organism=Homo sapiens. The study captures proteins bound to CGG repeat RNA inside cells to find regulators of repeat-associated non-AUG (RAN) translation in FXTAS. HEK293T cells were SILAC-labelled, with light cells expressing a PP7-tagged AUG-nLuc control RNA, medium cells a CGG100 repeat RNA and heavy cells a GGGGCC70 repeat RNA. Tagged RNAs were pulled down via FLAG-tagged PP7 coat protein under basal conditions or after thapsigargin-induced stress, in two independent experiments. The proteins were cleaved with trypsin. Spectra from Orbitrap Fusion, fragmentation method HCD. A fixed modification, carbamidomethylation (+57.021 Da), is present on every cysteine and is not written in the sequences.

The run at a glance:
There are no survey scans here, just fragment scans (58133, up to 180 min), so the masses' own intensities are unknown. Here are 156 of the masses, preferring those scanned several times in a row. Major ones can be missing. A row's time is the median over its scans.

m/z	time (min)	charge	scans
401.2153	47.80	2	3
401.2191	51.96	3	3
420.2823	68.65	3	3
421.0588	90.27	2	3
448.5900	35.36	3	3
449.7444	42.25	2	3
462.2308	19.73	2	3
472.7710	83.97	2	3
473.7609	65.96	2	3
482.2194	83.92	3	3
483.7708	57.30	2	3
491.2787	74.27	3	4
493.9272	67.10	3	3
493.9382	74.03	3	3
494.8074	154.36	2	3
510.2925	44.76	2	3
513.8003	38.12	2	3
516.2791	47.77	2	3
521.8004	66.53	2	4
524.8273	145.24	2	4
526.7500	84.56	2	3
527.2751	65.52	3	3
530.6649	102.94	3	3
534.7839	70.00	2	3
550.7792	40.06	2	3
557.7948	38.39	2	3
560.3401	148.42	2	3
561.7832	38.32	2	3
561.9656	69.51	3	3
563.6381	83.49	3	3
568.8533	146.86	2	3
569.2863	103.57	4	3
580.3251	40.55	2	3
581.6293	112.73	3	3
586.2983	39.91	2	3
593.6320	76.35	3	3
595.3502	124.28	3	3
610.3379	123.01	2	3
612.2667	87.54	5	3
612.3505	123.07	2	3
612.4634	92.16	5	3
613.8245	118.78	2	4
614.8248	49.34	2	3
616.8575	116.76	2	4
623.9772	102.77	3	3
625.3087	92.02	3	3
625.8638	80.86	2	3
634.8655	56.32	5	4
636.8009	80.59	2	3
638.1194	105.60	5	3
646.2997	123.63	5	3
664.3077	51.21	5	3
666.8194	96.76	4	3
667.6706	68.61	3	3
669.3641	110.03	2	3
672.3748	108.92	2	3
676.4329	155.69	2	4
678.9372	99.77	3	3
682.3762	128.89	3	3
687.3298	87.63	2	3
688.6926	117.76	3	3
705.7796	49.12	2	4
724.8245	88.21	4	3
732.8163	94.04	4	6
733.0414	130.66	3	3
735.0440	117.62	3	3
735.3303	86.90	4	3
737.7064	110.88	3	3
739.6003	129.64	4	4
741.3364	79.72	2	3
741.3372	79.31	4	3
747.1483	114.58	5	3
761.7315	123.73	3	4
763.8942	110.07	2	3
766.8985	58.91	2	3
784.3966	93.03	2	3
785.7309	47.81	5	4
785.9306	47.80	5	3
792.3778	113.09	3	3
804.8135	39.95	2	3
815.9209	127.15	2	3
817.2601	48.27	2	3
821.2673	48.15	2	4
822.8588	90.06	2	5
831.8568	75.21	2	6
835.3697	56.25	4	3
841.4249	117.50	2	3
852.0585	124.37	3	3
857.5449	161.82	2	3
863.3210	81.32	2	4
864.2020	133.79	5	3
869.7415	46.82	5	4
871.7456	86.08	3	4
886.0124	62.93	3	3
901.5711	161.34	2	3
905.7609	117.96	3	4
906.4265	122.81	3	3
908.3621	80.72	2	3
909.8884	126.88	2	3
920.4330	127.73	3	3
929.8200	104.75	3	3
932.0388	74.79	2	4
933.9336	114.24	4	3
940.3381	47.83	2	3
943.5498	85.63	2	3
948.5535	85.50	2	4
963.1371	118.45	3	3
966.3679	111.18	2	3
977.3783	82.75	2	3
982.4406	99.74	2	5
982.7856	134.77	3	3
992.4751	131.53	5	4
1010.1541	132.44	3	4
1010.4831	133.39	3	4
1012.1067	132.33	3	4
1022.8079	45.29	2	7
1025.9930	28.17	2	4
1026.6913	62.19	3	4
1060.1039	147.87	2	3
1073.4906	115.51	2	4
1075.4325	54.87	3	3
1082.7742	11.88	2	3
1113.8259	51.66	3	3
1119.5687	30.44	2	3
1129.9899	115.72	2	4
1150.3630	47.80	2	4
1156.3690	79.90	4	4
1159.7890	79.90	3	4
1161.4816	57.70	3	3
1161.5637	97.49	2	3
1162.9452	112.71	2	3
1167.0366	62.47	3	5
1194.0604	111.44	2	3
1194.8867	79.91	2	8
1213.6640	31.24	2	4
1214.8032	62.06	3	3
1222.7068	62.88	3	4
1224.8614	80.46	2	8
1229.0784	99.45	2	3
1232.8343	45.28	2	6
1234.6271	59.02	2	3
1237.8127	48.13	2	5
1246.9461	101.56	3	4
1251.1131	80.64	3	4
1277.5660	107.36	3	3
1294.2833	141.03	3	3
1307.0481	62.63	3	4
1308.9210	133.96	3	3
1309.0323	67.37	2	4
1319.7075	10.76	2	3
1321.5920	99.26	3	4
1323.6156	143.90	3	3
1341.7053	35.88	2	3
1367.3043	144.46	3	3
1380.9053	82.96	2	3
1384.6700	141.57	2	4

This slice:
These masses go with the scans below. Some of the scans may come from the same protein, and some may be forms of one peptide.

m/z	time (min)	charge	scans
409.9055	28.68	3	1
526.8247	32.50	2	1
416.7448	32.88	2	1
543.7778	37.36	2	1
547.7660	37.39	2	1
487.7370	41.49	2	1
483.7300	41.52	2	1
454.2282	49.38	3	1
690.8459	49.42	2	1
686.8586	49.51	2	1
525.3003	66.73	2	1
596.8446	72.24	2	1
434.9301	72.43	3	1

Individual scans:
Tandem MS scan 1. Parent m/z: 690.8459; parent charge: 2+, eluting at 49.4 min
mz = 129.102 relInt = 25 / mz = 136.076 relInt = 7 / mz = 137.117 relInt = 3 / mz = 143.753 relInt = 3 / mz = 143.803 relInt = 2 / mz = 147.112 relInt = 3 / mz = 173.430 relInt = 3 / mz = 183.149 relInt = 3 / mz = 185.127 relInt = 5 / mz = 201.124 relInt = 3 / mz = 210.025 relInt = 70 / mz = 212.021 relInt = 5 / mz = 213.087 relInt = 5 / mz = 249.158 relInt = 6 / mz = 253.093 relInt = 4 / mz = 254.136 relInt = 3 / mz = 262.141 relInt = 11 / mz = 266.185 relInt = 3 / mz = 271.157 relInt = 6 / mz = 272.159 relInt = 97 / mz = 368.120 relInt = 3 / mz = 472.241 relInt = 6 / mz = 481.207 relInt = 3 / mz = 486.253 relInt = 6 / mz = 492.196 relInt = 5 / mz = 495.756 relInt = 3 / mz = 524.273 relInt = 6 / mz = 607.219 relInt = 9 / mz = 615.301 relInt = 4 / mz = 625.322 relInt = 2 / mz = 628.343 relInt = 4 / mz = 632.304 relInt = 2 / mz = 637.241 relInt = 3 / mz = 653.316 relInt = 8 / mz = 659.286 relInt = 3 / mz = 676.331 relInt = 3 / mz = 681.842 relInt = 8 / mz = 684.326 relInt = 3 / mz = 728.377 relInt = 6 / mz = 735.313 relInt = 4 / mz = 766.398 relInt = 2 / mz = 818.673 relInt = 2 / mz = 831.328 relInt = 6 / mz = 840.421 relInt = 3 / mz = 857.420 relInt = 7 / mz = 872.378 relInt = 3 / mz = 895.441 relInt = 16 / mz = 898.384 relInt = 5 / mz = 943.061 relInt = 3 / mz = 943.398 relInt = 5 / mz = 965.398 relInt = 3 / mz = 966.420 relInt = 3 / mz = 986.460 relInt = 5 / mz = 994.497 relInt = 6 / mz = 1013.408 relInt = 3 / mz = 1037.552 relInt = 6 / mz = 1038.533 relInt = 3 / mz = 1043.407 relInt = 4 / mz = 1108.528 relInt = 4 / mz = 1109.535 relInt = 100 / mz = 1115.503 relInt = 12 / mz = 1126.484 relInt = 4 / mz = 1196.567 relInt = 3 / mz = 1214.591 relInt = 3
Assignment: VR(+10)EEEIEVDSR(+10)
How sure: very strong, 99%
Ions assigned:
1109.535  b9
272.159  y2
895.441  b7
1115.503  y9
653.316  b5
681.842  precursor-H2O²⁺
857.420  y7
728.377  y6
249.158  b2-NH3
486.253  y4
524.273  b4
994.497  b8
986.460  y8
185.127  y1
615.301  y5
266.185  b2
1196.567  b10
625.322  a5
766.398  b6
632.304  y10-H2O²⁺

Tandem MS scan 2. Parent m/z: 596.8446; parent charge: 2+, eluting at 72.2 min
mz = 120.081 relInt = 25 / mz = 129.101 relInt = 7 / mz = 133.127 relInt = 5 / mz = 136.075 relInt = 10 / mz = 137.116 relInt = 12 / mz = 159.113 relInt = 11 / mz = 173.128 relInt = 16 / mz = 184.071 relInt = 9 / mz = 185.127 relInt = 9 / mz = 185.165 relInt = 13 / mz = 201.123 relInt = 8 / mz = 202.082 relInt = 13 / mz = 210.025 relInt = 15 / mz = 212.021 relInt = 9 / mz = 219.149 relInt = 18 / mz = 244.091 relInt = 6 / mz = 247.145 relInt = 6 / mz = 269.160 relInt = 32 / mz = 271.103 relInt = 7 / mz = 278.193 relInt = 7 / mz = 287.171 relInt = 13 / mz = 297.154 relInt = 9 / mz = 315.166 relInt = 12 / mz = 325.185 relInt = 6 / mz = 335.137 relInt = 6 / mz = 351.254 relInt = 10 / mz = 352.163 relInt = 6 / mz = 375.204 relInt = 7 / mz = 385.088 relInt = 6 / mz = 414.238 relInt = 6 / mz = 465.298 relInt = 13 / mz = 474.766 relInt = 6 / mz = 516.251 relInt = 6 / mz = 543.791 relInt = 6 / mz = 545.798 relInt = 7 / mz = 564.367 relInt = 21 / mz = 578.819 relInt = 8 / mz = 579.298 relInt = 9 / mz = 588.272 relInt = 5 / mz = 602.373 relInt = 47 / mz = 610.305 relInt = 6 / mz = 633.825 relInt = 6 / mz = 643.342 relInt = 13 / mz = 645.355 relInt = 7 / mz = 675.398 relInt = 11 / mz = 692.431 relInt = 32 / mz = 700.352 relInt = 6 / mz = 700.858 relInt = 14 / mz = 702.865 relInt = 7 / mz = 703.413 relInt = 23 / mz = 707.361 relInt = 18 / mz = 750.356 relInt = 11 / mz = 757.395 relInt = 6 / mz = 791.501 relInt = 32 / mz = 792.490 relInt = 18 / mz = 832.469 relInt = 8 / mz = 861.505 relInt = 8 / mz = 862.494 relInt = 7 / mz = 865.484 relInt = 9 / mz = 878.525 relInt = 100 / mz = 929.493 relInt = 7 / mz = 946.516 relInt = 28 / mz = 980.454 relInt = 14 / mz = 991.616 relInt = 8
Assignment: GGSISVQVNSIK(+4)
How sure: very strong, 99%
Ions assigned:
878.525  y8
692.431  y6
791.501  y7
564.367  y5
465.298  y4
202.082  b3
287.171  a4
315.166  b4
675.398  y6-NH3
351.254  y3
184.071  b3-H2O
297.154  b4-H2O
991.616  y9
861.505  y8-NH3
414.238  internal SVQV
133.127  y1-H2O

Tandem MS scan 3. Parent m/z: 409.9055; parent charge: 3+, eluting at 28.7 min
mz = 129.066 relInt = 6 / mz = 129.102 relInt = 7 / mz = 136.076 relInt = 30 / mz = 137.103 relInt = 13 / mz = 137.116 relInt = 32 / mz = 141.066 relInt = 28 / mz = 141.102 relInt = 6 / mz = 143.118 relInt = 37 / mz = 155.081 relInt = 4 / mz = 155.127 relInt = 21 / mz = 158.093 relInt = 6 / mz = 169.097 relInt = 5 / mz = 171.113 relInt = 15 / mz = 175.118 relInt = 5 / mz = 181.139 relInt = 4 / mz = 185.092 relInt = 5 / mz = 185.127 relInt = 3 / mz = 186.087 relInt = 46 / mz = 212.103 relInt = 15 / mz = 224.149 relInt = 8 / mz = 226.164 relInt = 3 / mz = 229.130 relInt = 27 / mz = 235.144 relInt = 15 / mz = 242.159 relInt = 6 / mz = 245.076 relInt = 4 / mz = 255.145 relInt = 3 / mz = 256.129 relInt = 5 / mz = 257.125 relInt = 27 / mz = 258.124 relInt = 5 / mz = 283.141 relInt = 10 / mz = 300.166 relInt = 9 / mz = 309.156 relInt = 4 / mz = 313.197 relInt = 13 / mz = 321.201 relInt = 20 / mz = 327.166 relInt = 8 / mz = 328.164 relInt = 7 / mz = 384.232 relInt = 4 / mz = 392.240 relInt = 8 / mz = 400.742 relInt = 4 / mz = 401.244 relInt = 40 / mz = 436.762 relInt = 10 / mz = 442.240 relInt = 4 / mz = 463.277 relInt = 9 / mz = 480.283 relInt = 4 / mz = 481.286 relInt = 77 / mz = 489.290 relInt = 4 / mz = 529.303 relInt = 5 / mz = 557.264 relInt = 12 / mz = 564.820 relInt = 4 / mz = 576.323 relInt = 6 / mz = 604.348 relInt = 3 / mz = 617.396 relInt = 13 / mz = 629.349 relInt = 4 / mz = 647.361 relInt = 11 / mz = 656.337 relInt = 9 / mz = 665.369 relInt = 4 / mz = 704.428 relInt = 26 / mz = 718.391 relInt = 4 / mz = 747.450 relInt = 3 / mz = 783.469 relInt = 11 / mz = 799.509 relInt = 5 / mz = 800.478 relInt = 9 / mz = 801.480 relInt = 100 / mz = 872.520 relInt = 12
Assignment: VAGGAAPSK(+8)PASAK(+8)
How sure: very strong, 99%
Ions assigned:
801.480  y8
481.286  y5
186.087  internal AGG
401.244  y8²⁺
143.118  a2
137.116  y1-H2O
257.125  internal AGGA
704.428  y7
155.127  y1
321.201  internal PSK(+8)
171.113  b2
313.197  y3
617.396  y6
872.520  y9
783.469  y8-H2O
436.762  y9²⁺
463.277  y5-H2O
327.166  internal AAPS
224.149  internal SK(+8)
392.240  y8-H2O²⁺
576.323  internal PSK(+8)PAS
129.066  internal AG
141.102  internal AP-CO
529.303  y12²⁺
256.129  internal APS
169.097  internal AP
185.092  internal PS
564.820  y13²⁺
489.290  internal PSK(+8)PA
384.232  y4
226.164  y2

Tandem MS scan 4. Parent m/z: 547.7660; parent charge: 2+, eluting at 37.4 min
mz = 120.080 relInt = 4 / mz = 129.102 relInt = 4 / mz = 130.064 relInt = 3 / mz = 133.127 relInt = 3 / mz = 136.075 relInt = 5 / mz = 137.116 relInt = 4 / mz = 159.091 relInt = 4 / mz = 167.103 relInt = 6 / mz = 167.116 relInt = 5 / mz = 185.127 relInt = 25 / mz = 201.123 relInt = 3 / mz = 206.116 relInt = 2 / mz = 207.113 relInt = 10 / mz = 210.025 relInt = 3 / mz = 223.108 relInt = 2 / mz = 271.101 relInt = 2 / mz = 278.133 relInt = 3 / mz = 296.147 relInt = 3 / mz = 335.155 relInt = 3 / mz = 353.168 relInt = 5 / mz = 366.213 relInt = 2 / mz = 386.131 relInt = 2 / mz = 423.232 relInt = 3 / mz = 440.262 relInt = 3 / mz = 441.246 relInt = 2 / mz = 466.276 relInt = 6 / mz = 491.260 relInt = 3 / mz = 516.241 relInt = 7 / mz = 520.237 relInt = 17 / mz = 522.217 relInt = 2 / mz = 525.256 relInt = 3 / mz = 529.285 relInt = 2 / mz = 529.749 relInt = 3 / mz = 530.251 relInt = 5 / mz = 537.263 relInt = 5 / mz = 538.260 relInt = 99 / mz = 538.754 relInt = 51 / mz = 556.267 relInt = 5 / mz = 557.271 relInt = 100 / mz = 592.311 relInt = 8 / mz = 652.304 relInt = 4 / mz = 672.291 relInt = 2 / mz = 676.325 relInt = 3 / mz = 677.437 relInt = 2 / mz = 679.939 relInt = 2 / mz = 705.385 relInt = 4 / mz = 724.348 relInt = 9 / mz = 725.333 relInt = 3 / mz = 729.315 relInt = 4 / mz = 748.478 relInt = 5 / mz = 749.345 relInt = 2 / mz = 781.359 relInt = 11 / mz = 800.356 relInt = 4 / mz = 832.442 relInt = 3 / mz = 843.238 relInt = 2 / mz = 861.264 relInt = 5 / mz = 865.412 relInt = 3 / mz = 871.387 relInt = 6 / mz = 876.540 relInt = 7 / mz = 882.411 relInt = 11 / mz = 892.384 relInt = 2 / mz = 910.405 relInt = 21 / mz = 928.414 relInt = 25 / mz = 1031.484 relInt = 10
Assignment: R(+10)GAAGDWGER(+10)
How sure: very strong, 99%
Ions assigned:
557.271  y4
538.260  b6
538.754  precursor-H2O²⁺
185.127  y1
928.414  y9
910.405  b9
882.411  a9
781.359  b8
207.113  b2-NH3
724.348  b7
871.387  y8
167.116  y1-H2O
800.356  y7
729.315  y6
159.091  imm(W)
423.232  b5
672.291  y5
892.384  b9-H2O
366.213  b4

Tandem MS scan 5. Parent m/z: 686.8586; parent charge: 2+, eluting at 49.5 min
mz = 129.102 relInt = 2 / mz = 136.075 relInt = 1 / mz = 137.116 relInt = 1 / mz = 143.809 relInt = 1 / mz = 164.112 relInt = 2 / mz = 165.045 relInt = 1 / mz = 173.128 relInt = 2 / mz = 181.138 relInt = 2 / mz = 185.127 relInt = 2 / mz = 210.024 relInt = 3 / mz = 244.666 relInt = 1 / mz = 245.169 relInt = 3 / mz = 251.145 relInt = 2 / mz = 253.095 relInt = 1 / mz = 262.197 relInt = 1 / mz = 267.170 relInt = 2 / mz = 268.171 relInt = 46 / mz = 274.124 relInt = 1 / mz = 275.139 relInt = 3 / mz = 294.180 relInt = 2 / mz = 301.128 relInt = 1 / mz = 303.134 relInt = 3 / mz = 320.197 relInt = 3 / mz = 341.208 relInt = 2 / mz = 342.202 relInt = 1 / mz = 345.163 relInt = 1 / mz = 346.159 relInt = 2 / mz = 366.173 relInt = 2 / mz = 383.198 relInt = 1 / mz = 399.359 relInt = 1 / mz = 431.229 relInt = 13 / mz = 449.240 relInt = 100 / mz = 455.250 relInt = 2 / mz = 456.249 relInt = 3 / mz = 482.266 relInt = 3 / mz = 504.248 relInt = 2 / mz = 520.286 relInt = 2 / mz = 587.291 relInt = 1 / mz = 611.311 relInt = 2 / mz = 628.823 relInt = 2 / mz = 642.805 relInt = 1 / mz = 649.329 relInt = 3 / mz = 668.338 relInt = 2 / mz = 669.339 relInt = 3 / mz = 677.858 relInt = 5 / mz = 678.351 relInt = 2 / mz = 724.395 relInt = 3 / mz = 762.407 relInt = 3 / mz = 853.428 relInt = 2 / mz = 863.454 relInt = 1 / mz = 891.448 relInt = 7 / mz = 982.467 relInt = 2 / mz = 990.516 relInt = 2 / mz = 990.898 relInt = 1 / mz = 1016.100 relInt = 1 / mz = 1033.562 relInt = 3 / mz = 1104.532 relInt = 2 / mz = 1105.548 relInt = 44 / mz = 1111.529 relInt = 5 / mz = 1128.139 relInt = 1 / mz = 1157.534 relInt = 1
Assignment: VR(+6)EEEIEVDSR(+6)
How sure: very strong, 99%
Ions assigned:
268.171  y2
1105.548  b9
891.448  b7
1111.529  y9
677.858  precursor-H2O²⁺
649.329  b5
724.395  y6
482.266  y4
245.169  b2-NH3
762.407  b6
520.286  b4
853.428  y7
366.173  y3-NH3
611.311  y5
990.516  b8
181.138  y1
251.145  y2-NH3
678.351  precursor-NH3²⁺
982.467  y8
628.823  y10-NH3²⁺
164.112  y1-NH3
383.198  y3
262.197  b2
863.454  a7
342.202  internal IEV

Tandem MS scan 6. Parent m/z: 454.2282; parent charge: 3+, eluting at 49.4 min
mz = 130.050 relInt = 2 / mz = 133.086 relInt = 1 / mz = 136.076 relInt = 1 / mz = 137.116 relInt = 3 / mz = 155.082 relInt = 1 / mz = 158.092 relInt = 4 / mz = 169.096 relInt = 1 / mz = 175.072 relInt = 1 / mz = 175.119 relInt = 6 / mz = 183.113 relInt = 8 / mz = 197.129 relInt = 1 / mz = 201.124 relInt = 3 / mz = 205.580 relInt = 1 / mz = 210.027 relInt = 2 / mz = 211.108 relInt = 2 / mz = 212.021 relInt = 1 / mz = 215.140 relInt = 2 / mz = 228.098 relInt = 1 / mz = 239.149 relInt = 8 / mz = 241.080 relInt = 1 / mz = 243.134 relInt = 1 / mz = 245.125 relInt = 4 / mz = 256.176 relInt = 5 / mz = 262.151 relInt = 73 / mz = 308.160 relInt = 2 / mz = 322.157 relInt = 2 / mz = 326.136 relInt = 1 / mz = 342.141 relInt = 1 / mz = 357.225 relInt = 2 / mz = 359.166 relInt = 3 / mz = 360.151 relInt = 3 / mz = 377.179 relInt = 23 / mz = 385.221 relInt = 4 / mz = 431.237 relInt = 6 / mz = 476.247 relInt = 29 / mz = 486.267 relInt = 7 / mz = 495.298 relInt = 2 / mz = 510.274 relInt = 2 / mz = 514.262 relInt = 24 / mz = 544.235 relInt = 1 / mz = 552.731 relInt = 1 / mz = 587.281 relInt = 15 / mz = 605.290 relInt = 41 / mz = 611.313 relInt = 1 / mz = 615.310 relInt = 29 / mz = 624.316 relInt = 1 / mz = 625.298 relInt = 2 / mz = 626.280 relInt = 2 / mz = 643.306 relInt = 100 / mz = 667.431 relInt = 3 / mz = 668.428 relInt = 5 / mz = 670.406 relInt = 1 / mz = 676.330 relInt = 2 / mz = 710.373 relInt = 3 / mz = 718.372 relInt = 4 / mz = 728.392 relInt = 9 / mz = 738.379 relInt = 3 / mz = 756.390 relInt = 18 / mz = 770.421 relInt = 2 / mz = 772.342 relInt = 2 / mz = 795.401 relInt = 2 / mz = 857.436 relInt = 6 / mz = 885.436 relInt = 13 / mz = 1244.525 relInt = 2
Assignment: VREEEIEVDSR
How sure: very strong, 99%
Ions assigned:
643.306  b5
262.151  y2
605.290  y5
615.310  a5
476.247  y4
514.262  b4
377.179  y3
756.390  b6
587.281  y5-H2O
885.436  b7
728.392  a6
239.149  b2-NH3
486.267  a4
857.436  a7
175.119  y1
256.176  b2
245.125  y2-NH3
718.372  y6
385.221  b3
158.092  y1-NH3
360.151  y3-NH3
359.166  y3-H2O
738.379  b6-H2O
625.298  b5-H2O
215.140  internal EI-CO
322.157  b5²⁺
626.280  b5-NH3
357.225  a3
544.235  internal REEE
243.134  internal EI

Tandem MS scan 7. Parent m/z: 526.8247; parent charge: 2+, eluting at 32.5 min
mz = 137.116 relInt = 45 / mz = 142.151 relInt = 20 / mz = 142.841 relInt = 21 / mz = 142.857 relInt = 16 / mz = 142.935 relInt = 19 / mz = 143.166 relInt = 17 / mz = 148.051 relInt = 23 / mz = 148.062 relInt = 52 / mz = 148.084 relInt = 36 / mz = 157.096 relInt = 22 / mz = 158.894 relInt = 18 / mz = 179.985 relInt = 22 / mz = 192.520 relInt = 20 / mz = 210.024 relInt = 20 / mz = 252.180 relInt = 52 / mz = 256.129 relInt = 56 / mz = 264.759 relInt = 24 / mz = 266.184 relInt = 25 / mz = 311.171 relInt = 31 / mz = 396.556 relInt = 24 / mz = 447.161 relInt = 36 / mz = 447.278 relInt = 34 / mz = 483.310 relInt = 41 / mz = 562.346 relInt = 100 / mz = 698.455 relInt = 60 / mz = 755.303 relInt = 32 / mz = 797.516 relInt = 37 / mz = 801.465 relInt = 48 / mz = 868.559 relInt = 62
Assignment: SPAVK(+8)PAAAPK(+8)
How sure: very strong, 99%
Ions assigned:
562.346  y6
868.559  y9
698.455  y7
256.129  b3
252.180  y2
801.465  b9
137.116  y1-H2O
483.310  y10²⁺
797.516  y8
311.171  internal PAAA
157.096  a2

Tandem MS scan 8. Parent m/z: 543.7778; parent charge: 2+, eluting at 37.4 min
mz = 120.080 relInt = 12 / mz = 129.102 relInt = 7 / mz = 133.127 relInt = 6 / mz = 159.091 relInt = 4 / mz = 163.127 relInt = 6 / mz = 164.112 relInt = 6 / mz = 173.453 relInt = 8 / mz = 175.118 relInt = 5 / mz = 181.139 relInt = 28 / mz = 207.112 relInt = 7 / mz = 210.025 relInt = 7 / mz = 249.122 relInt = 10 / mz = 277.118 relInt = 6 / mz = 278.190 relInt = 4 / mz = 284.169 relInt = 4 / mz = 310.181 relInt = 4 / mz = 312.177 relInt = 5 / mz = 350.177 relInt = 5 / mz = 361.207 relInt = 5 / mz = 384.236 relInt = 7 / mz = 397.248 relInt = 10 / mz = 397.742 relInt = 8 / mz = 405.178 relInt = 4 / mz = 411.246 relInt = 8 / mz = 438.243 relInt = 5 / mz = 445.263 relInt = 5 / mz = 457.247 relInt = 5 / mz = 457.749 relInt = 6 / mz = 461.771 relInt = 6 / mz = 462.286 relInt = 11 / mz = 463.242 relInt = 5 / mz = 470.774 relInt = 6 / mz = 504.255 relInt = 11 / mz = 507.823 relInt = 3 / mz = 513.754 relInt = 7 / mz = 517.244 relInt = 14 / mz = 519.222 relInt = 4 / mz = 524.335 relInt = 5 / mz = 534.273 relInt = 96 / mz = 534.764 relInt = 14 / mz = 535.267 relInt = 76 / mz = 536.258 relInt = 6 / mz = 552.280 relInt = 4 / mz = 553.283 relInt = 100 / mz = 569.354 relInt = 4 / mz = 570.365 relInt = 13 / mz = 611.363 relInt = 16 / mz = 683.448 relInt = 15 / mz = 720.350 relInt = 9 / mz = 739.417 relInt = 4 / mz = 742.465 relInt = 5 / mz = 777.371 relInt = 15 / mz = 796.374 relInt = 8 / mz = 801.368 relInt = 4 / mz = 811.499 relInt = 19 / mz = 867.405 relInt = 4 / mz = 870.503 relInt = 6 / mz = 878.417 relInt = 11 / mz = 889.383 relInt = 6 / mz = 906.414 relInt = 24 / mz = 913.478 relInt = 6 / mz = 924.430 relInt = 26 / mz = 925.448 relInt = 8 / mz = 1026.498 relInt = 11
Assignment: R(+6)GAAGDWGER(+6)
How sure: very strong, 99%
Ions assigned:
553.283  y4
534.273  b6
535.267  precursor-NH3²⁺
181.139  y1
924.430  y9
906.414  b9
777.371  b8
517.244  b6-NH3
878.417  a9
720.350  b7
796.374  y7
536.258  y4-NH3
164.112  y1-NH3
889.383  b9-NH3
163.127  y1-H2O
350.177  y3-NH3
310.181  y2
867.405  y8
159.091  imm(W)

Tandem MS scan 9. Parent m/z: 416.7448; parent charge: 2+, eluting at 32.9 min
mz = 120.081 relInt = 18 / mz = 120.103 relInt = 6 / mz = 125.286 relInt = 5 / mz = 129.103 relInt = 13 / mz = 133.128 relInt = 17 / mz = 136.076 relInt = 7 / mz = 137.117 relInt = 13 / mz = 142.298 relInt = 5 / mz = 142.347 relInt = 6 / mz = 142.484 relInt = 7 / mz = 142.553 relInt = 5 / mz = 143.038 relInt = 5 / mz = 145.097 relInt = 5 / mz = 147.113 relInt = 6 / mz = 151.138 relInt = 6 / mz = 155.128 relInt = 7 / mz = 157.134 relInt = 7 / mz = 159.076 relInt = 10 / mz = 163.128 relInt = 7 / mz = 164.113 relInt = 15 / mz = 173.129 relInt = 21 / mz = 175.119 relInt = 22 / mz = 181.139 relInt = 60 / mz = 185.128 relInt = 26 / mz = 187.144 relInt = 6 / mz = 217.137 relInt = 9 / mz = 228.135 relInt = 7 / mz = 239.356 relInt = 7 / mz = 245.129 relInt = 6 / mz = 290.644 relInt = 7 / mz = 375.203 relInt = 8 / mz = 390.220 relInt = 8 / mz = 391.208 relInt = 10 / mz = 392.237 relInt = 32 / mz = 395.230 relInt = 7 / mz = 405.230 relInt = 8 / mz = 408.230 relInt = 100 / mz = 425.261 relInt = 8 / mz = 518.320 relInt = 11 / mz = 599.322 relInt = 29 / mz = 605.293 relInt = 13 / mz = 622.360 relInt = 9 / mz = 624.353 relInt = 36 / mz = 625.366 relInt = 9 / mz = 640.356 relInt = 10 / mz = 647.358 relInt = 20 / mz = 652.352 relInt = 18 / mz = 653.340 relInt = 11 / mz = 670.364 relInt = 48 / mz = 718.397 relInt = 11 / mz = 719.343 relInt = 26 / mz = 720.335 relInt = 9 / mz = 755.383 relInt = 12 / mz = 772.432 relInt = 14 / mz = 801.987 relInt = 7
Assignment: R(+6)ASSPFR(+6)
How sure: very strong, 98%
Ions assigned:
408.230  b4
181.139  y1
670.364  y6
624.353  a6
599.322  y5
120.081  imm(F)
652.352  b6
164.113  y1-NH3
653.340  y6-NH3
159.076  internal AS
391.208  b4-NH3
217.137  b2-NH3
390.220  b4-H2O
425.261  y3
163.128  y1-H2O
245.129  internal PF

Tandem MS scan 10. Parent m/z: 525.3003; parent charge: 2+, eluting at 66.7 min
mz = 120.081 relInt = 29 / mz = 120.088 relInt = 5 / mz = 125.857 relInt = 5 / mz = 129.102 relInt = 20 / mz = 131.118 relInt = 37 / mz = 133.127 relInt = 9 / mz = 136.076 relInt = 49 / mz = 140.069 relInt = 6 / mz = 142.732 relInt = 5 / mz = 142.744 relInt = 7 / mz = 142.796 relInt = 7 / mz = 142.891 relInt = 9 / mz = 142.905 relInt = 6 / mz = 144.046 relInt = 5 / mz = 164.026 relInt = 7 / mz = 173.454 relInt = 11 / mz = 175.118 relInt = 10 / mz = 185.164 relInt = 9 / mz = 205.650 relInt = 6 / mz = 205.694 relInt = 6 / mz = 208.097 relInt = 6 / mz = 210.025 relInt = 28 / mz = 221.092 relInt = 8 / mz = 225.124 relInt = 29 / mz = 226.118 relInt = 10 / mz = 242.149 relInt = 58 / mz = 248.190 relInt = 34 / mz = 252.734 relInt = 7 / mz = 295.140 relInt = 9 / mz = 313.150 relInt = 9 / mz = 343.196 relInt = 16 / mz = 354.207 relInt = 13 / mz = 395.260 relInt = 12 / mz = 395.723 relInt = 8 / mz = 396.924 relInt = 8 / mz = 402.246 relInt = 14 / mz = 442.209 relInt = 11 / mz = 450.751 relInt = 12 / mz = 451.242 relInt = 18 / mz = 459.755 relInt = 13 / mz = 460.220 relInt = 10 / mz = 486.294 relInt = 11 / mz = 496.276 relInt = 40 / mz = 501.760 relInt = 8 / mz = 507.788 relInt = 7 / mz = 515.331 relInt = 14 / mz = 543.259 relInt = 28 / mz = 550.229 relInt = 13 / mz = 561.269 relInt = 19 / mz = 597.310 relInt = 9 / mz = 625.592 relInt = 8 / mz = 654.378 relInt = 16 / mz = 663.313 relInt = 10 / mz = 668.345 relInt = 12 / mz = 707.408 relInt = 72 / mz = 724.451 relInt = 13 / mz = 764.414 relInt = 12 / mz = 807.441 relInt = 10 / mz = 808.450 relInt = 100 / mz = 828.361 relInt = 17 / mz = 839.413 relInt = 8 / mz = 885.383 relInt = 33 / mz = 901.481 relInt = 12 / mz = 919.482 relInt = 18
Assignment: LQTPNTFPK(+4)
How sure: strong, 95%
Ions assigned:
808.450  y7
707.408  y6
242.149  b2
248.190  y2
225.124  b2-NH3
120.081  imm(F)
919.482  y8-NH3
343.196  b3
459.755  y8-H2O²⁺
354.207  y6²⁺
395.260  y3
460.220  internal PNTF
133.127  y1-H2O
295.140  internal TPN-H2O
313.150  internal TPN
395.723  y7-H2O²⁺

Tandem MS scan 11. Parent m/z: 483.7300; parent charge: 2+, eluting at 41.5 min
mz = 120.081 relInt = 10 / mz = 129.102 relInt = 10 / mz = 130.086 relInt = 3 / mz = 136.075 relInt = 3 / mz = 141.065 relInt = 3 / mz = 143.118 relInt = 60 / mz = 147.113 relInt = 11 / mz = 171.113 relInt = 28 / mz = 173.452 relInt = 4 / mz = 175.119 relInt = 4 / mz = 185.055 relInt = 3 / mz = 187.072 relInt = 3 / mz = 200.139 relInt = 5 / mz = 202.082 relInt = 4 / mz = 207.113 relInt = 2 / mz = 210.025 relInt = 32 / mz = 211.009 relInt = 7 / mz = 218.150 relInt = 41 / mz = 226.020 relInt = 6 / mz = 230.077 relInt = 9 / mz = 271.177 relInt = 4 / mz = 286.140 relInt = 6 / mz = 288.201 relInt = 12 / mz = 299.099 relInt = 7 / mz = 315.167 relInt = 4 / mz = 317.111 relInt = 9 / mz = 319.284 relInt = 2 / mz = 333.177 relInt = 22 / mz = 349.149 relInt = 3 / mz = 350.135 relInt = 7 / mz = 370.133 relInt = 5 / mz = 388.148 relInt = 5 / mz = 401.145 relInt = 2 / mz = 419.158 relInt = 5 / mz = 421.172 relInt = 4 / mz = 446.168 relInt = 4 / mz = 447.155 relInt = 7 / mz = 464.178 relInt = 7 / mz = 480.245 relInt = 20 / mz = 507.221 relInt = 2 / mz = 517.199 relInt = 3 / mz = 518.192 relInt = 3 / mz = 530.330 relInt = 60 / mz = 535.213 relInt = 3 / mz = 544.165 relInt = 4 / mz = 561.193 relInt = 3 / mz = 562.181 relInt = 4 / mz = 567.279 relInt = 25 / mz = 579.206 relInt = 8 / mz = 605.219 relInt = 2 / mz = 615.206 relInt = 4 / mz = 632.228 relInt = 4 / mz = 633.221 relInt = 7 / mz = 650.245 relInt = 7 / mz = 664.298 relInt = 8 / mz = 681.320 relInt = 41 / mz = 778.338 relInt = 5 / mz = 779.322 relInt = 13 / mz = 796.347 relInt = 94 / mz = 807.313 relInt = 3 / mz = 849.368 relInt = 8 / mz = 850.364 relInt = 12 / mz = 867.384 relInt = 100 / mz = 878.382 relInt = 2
Assignment: VADNSFDAK
How sure: very strong, 99%
Ions assigned:
867.384  y8
796.347  y7
143.118  a2
681.320  y6
218.150  y2
171.113  b2
567.279  y5
333.177  y3
480.245  y4
779.322  y7-NH3
850.364  y8-NH3
147.113  y1
129.102  y1-H2O
120.081  imm(F)
317.111  internal DNS
230.077  internal DN
849.368  y8-H2O
664.298  y6-NH3
299.099  internal DNS-H2O
464.178  internal DNSF
350.135  internal SFD
286.140  b3
778.338  y7-H2O
200.139  y2-H2O
388.148  internal ADNS
421.172  internal SFDA
202.082  internal NS
315.167  y3-H2O
130.086  y1-NH3
349.149  internal NSF
187.072  internal AD

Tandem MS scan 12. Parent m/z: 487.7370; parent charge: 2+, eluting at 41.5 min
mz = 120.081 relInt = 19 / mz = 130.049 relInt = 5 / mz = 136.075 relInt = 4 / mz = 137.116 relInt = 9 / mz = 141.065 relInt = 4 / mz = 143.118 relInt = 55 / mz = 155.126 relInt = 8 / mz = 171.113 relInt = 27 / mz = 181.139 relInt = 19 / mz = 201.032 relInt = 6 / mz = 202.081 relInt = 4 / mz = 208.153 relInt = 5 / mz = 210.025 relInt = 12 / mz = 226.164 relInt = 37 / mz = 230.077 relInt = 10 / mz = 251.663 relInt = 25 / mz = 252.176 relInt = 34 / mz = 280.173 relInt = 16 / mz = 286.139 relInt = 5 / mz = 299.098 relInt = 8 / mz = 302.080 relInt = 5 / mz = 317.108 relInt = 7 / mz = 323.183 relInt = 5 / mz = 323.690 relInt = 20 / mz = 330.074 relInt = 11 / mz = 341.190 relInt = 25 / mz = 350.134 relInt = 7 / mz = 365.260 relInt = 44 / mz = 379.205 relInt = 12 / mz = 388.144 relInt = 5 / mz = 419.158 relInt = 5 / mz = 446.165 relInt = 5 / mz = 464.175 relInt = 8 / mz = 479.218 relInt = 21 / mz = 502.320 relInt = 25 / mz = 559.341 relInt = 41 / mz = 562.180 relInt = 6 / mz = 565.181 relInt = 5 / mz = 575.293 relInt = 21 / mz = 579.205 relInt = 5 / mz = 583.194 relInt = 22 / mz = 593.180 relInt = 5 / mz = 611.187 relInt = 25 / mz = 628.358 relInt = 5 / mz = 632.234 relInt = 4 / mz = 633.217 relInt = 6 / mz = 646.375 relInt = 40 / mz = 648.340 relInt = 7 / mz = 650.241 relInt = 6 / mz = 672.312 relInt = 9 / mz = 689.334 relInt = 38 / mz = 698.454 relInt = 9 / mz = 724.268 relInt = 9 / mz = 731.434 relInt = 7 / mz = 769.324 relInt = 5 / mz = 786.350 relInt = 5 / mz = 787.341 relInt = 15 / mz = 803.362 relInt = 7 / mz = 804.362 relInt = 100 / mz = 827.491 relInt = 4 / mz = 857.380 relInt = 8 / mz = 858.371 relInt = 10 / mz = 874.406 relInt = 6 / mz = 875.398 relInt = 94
Against scan 11, the neutral mass is about 8.01 Da heavier. Shared peaks include scan 11's b2 and b3. Shifted by that mass: scan 11's y1 to 155.126, y2 to 226.164, y3 to 341.190, y5 to 575.293, y6 to 689.334.
Assignment: VADNSFDAK(+8)
How sure: very strong, 99%
Ions assigned:
804.362  y7
875.398  y8
143.118  a2
689.334  y6
226.164  y2
171.113  b2
341.190  y3
575.293  y5
120.081  imm(F)
787.341  y7-NH3
230.077  internal DN
858.371  y8-NH3
137.116  y1-H2O
672.312  y6-NH3
464.175  internal DNSF
857.380  y8-H2O
155.126  y1
299.098  internal DNS-H2O
317.108  internal DNS
350.134  internal SFD
388.144  internal ADNS
286.139  b3
323.183  y3-H2O
786.350  y7-H2O
208.153  y2-H2O
202.081  internal NS

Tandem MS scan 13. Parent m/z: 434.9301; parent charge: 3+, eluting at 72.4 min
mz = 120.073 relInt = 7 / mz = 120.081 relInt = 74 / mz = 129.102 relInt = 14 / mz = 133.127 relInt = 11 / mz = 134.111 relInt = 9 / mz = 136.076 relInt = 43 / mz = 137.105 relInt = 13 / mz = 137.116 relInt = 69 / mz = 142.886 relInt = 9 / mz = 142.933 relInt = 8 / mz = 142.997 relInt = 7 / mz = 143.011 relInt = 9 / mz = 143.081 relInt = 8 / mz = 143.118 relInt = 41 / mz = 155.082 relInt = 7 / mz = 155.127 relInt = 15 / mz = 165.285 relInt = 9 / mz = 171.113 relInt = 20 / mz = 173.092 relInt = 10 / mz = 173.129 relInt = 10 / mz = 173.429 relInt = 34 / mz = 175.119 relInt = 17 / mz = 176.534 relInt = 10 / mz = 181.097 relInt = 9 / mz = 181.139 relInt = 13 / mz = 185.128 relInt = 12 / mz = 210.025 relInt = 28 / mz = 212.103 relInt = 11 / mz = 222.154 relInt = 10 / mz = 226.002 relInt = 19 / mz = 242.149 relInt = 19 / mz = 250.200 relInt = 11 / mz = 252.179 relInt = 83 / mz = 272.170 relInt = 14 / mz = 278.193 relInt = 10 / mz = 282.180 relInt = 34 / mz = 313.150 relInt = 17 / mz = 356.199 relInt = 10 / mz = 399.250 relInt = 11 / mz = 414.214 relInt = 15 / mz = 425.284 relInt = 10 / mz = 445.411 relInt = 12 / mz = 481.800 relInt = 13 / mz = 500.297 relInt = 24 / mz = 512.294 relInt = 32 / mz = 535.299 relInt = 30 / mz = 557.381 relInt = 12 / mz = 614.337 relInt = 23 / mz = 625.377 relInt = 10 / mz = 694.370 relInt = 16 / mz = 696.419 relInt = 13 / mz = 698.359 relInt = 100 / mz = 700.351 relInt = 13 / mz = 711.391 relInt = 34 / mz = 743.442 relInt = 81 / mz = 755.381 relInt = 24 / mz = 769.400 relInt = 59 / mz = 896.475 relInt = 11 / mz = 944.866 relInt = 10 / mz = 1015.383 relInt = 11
Assignment: IK(+8)LQTPNTFPK(+8)
How sure: very strong, 99%
Ions assigned:
252.179  y2
120.081  imm(F)
137.116  y1-H2O
711.391  y6
500.297  y4
614.337  y5
313.150  internal TPN
694.370  y6-NH3
155.127  y1
399.250  y3
250.200  b2
356.199  y6²⁺

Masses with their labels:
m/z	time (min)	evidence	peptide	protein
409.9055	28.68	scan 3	VAGGAAPSK(+8)PASAK(+8)	NOLC1
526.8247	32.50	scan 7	SPAVK(+8)PAAAPK(+8)	NOLC1
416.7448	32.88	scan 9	R(+6)ASSPFR(+6)	NOLC1
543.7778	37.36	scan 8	R(+6)GAAGDWGER(+6)	NOLC1
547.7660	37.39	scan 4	R(+10)GAAGDWGER(+10)	NOLC1
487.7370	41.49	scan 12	VADNSFDAK(+8)	NOLC1
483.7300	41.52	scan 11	VADNSFDAK	NOLC1
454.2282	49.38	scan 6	VREEEIEVDSR	NOLC1
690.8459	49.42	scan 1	VR(+10)EEEIEVDSR(+10)	NOLC1
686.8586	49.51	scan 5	VR(+6)EEEIEVDSR(+6)	NOLC1
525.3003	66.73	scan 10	LQTPNTFPK(+4)	NOLC1
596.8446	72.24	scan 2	GGSISVQVNSIK(+4)	NOLC1
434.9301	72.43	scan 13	IK(+8)LQTPNTFPK(+8)	NOLC1

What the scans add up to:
- Scans 1, 2, 3, 4, 5, 6, 7, 8, 9, 10, 11, 12 and 13: 9 peptides of Nucleolar and coiled-body phosphoprotein 1 (NOLC1, Q14978). These scans cover residues 397-407, 497-510, 603-613, 620-626, 628-657 and 684-695 of its 699 residues.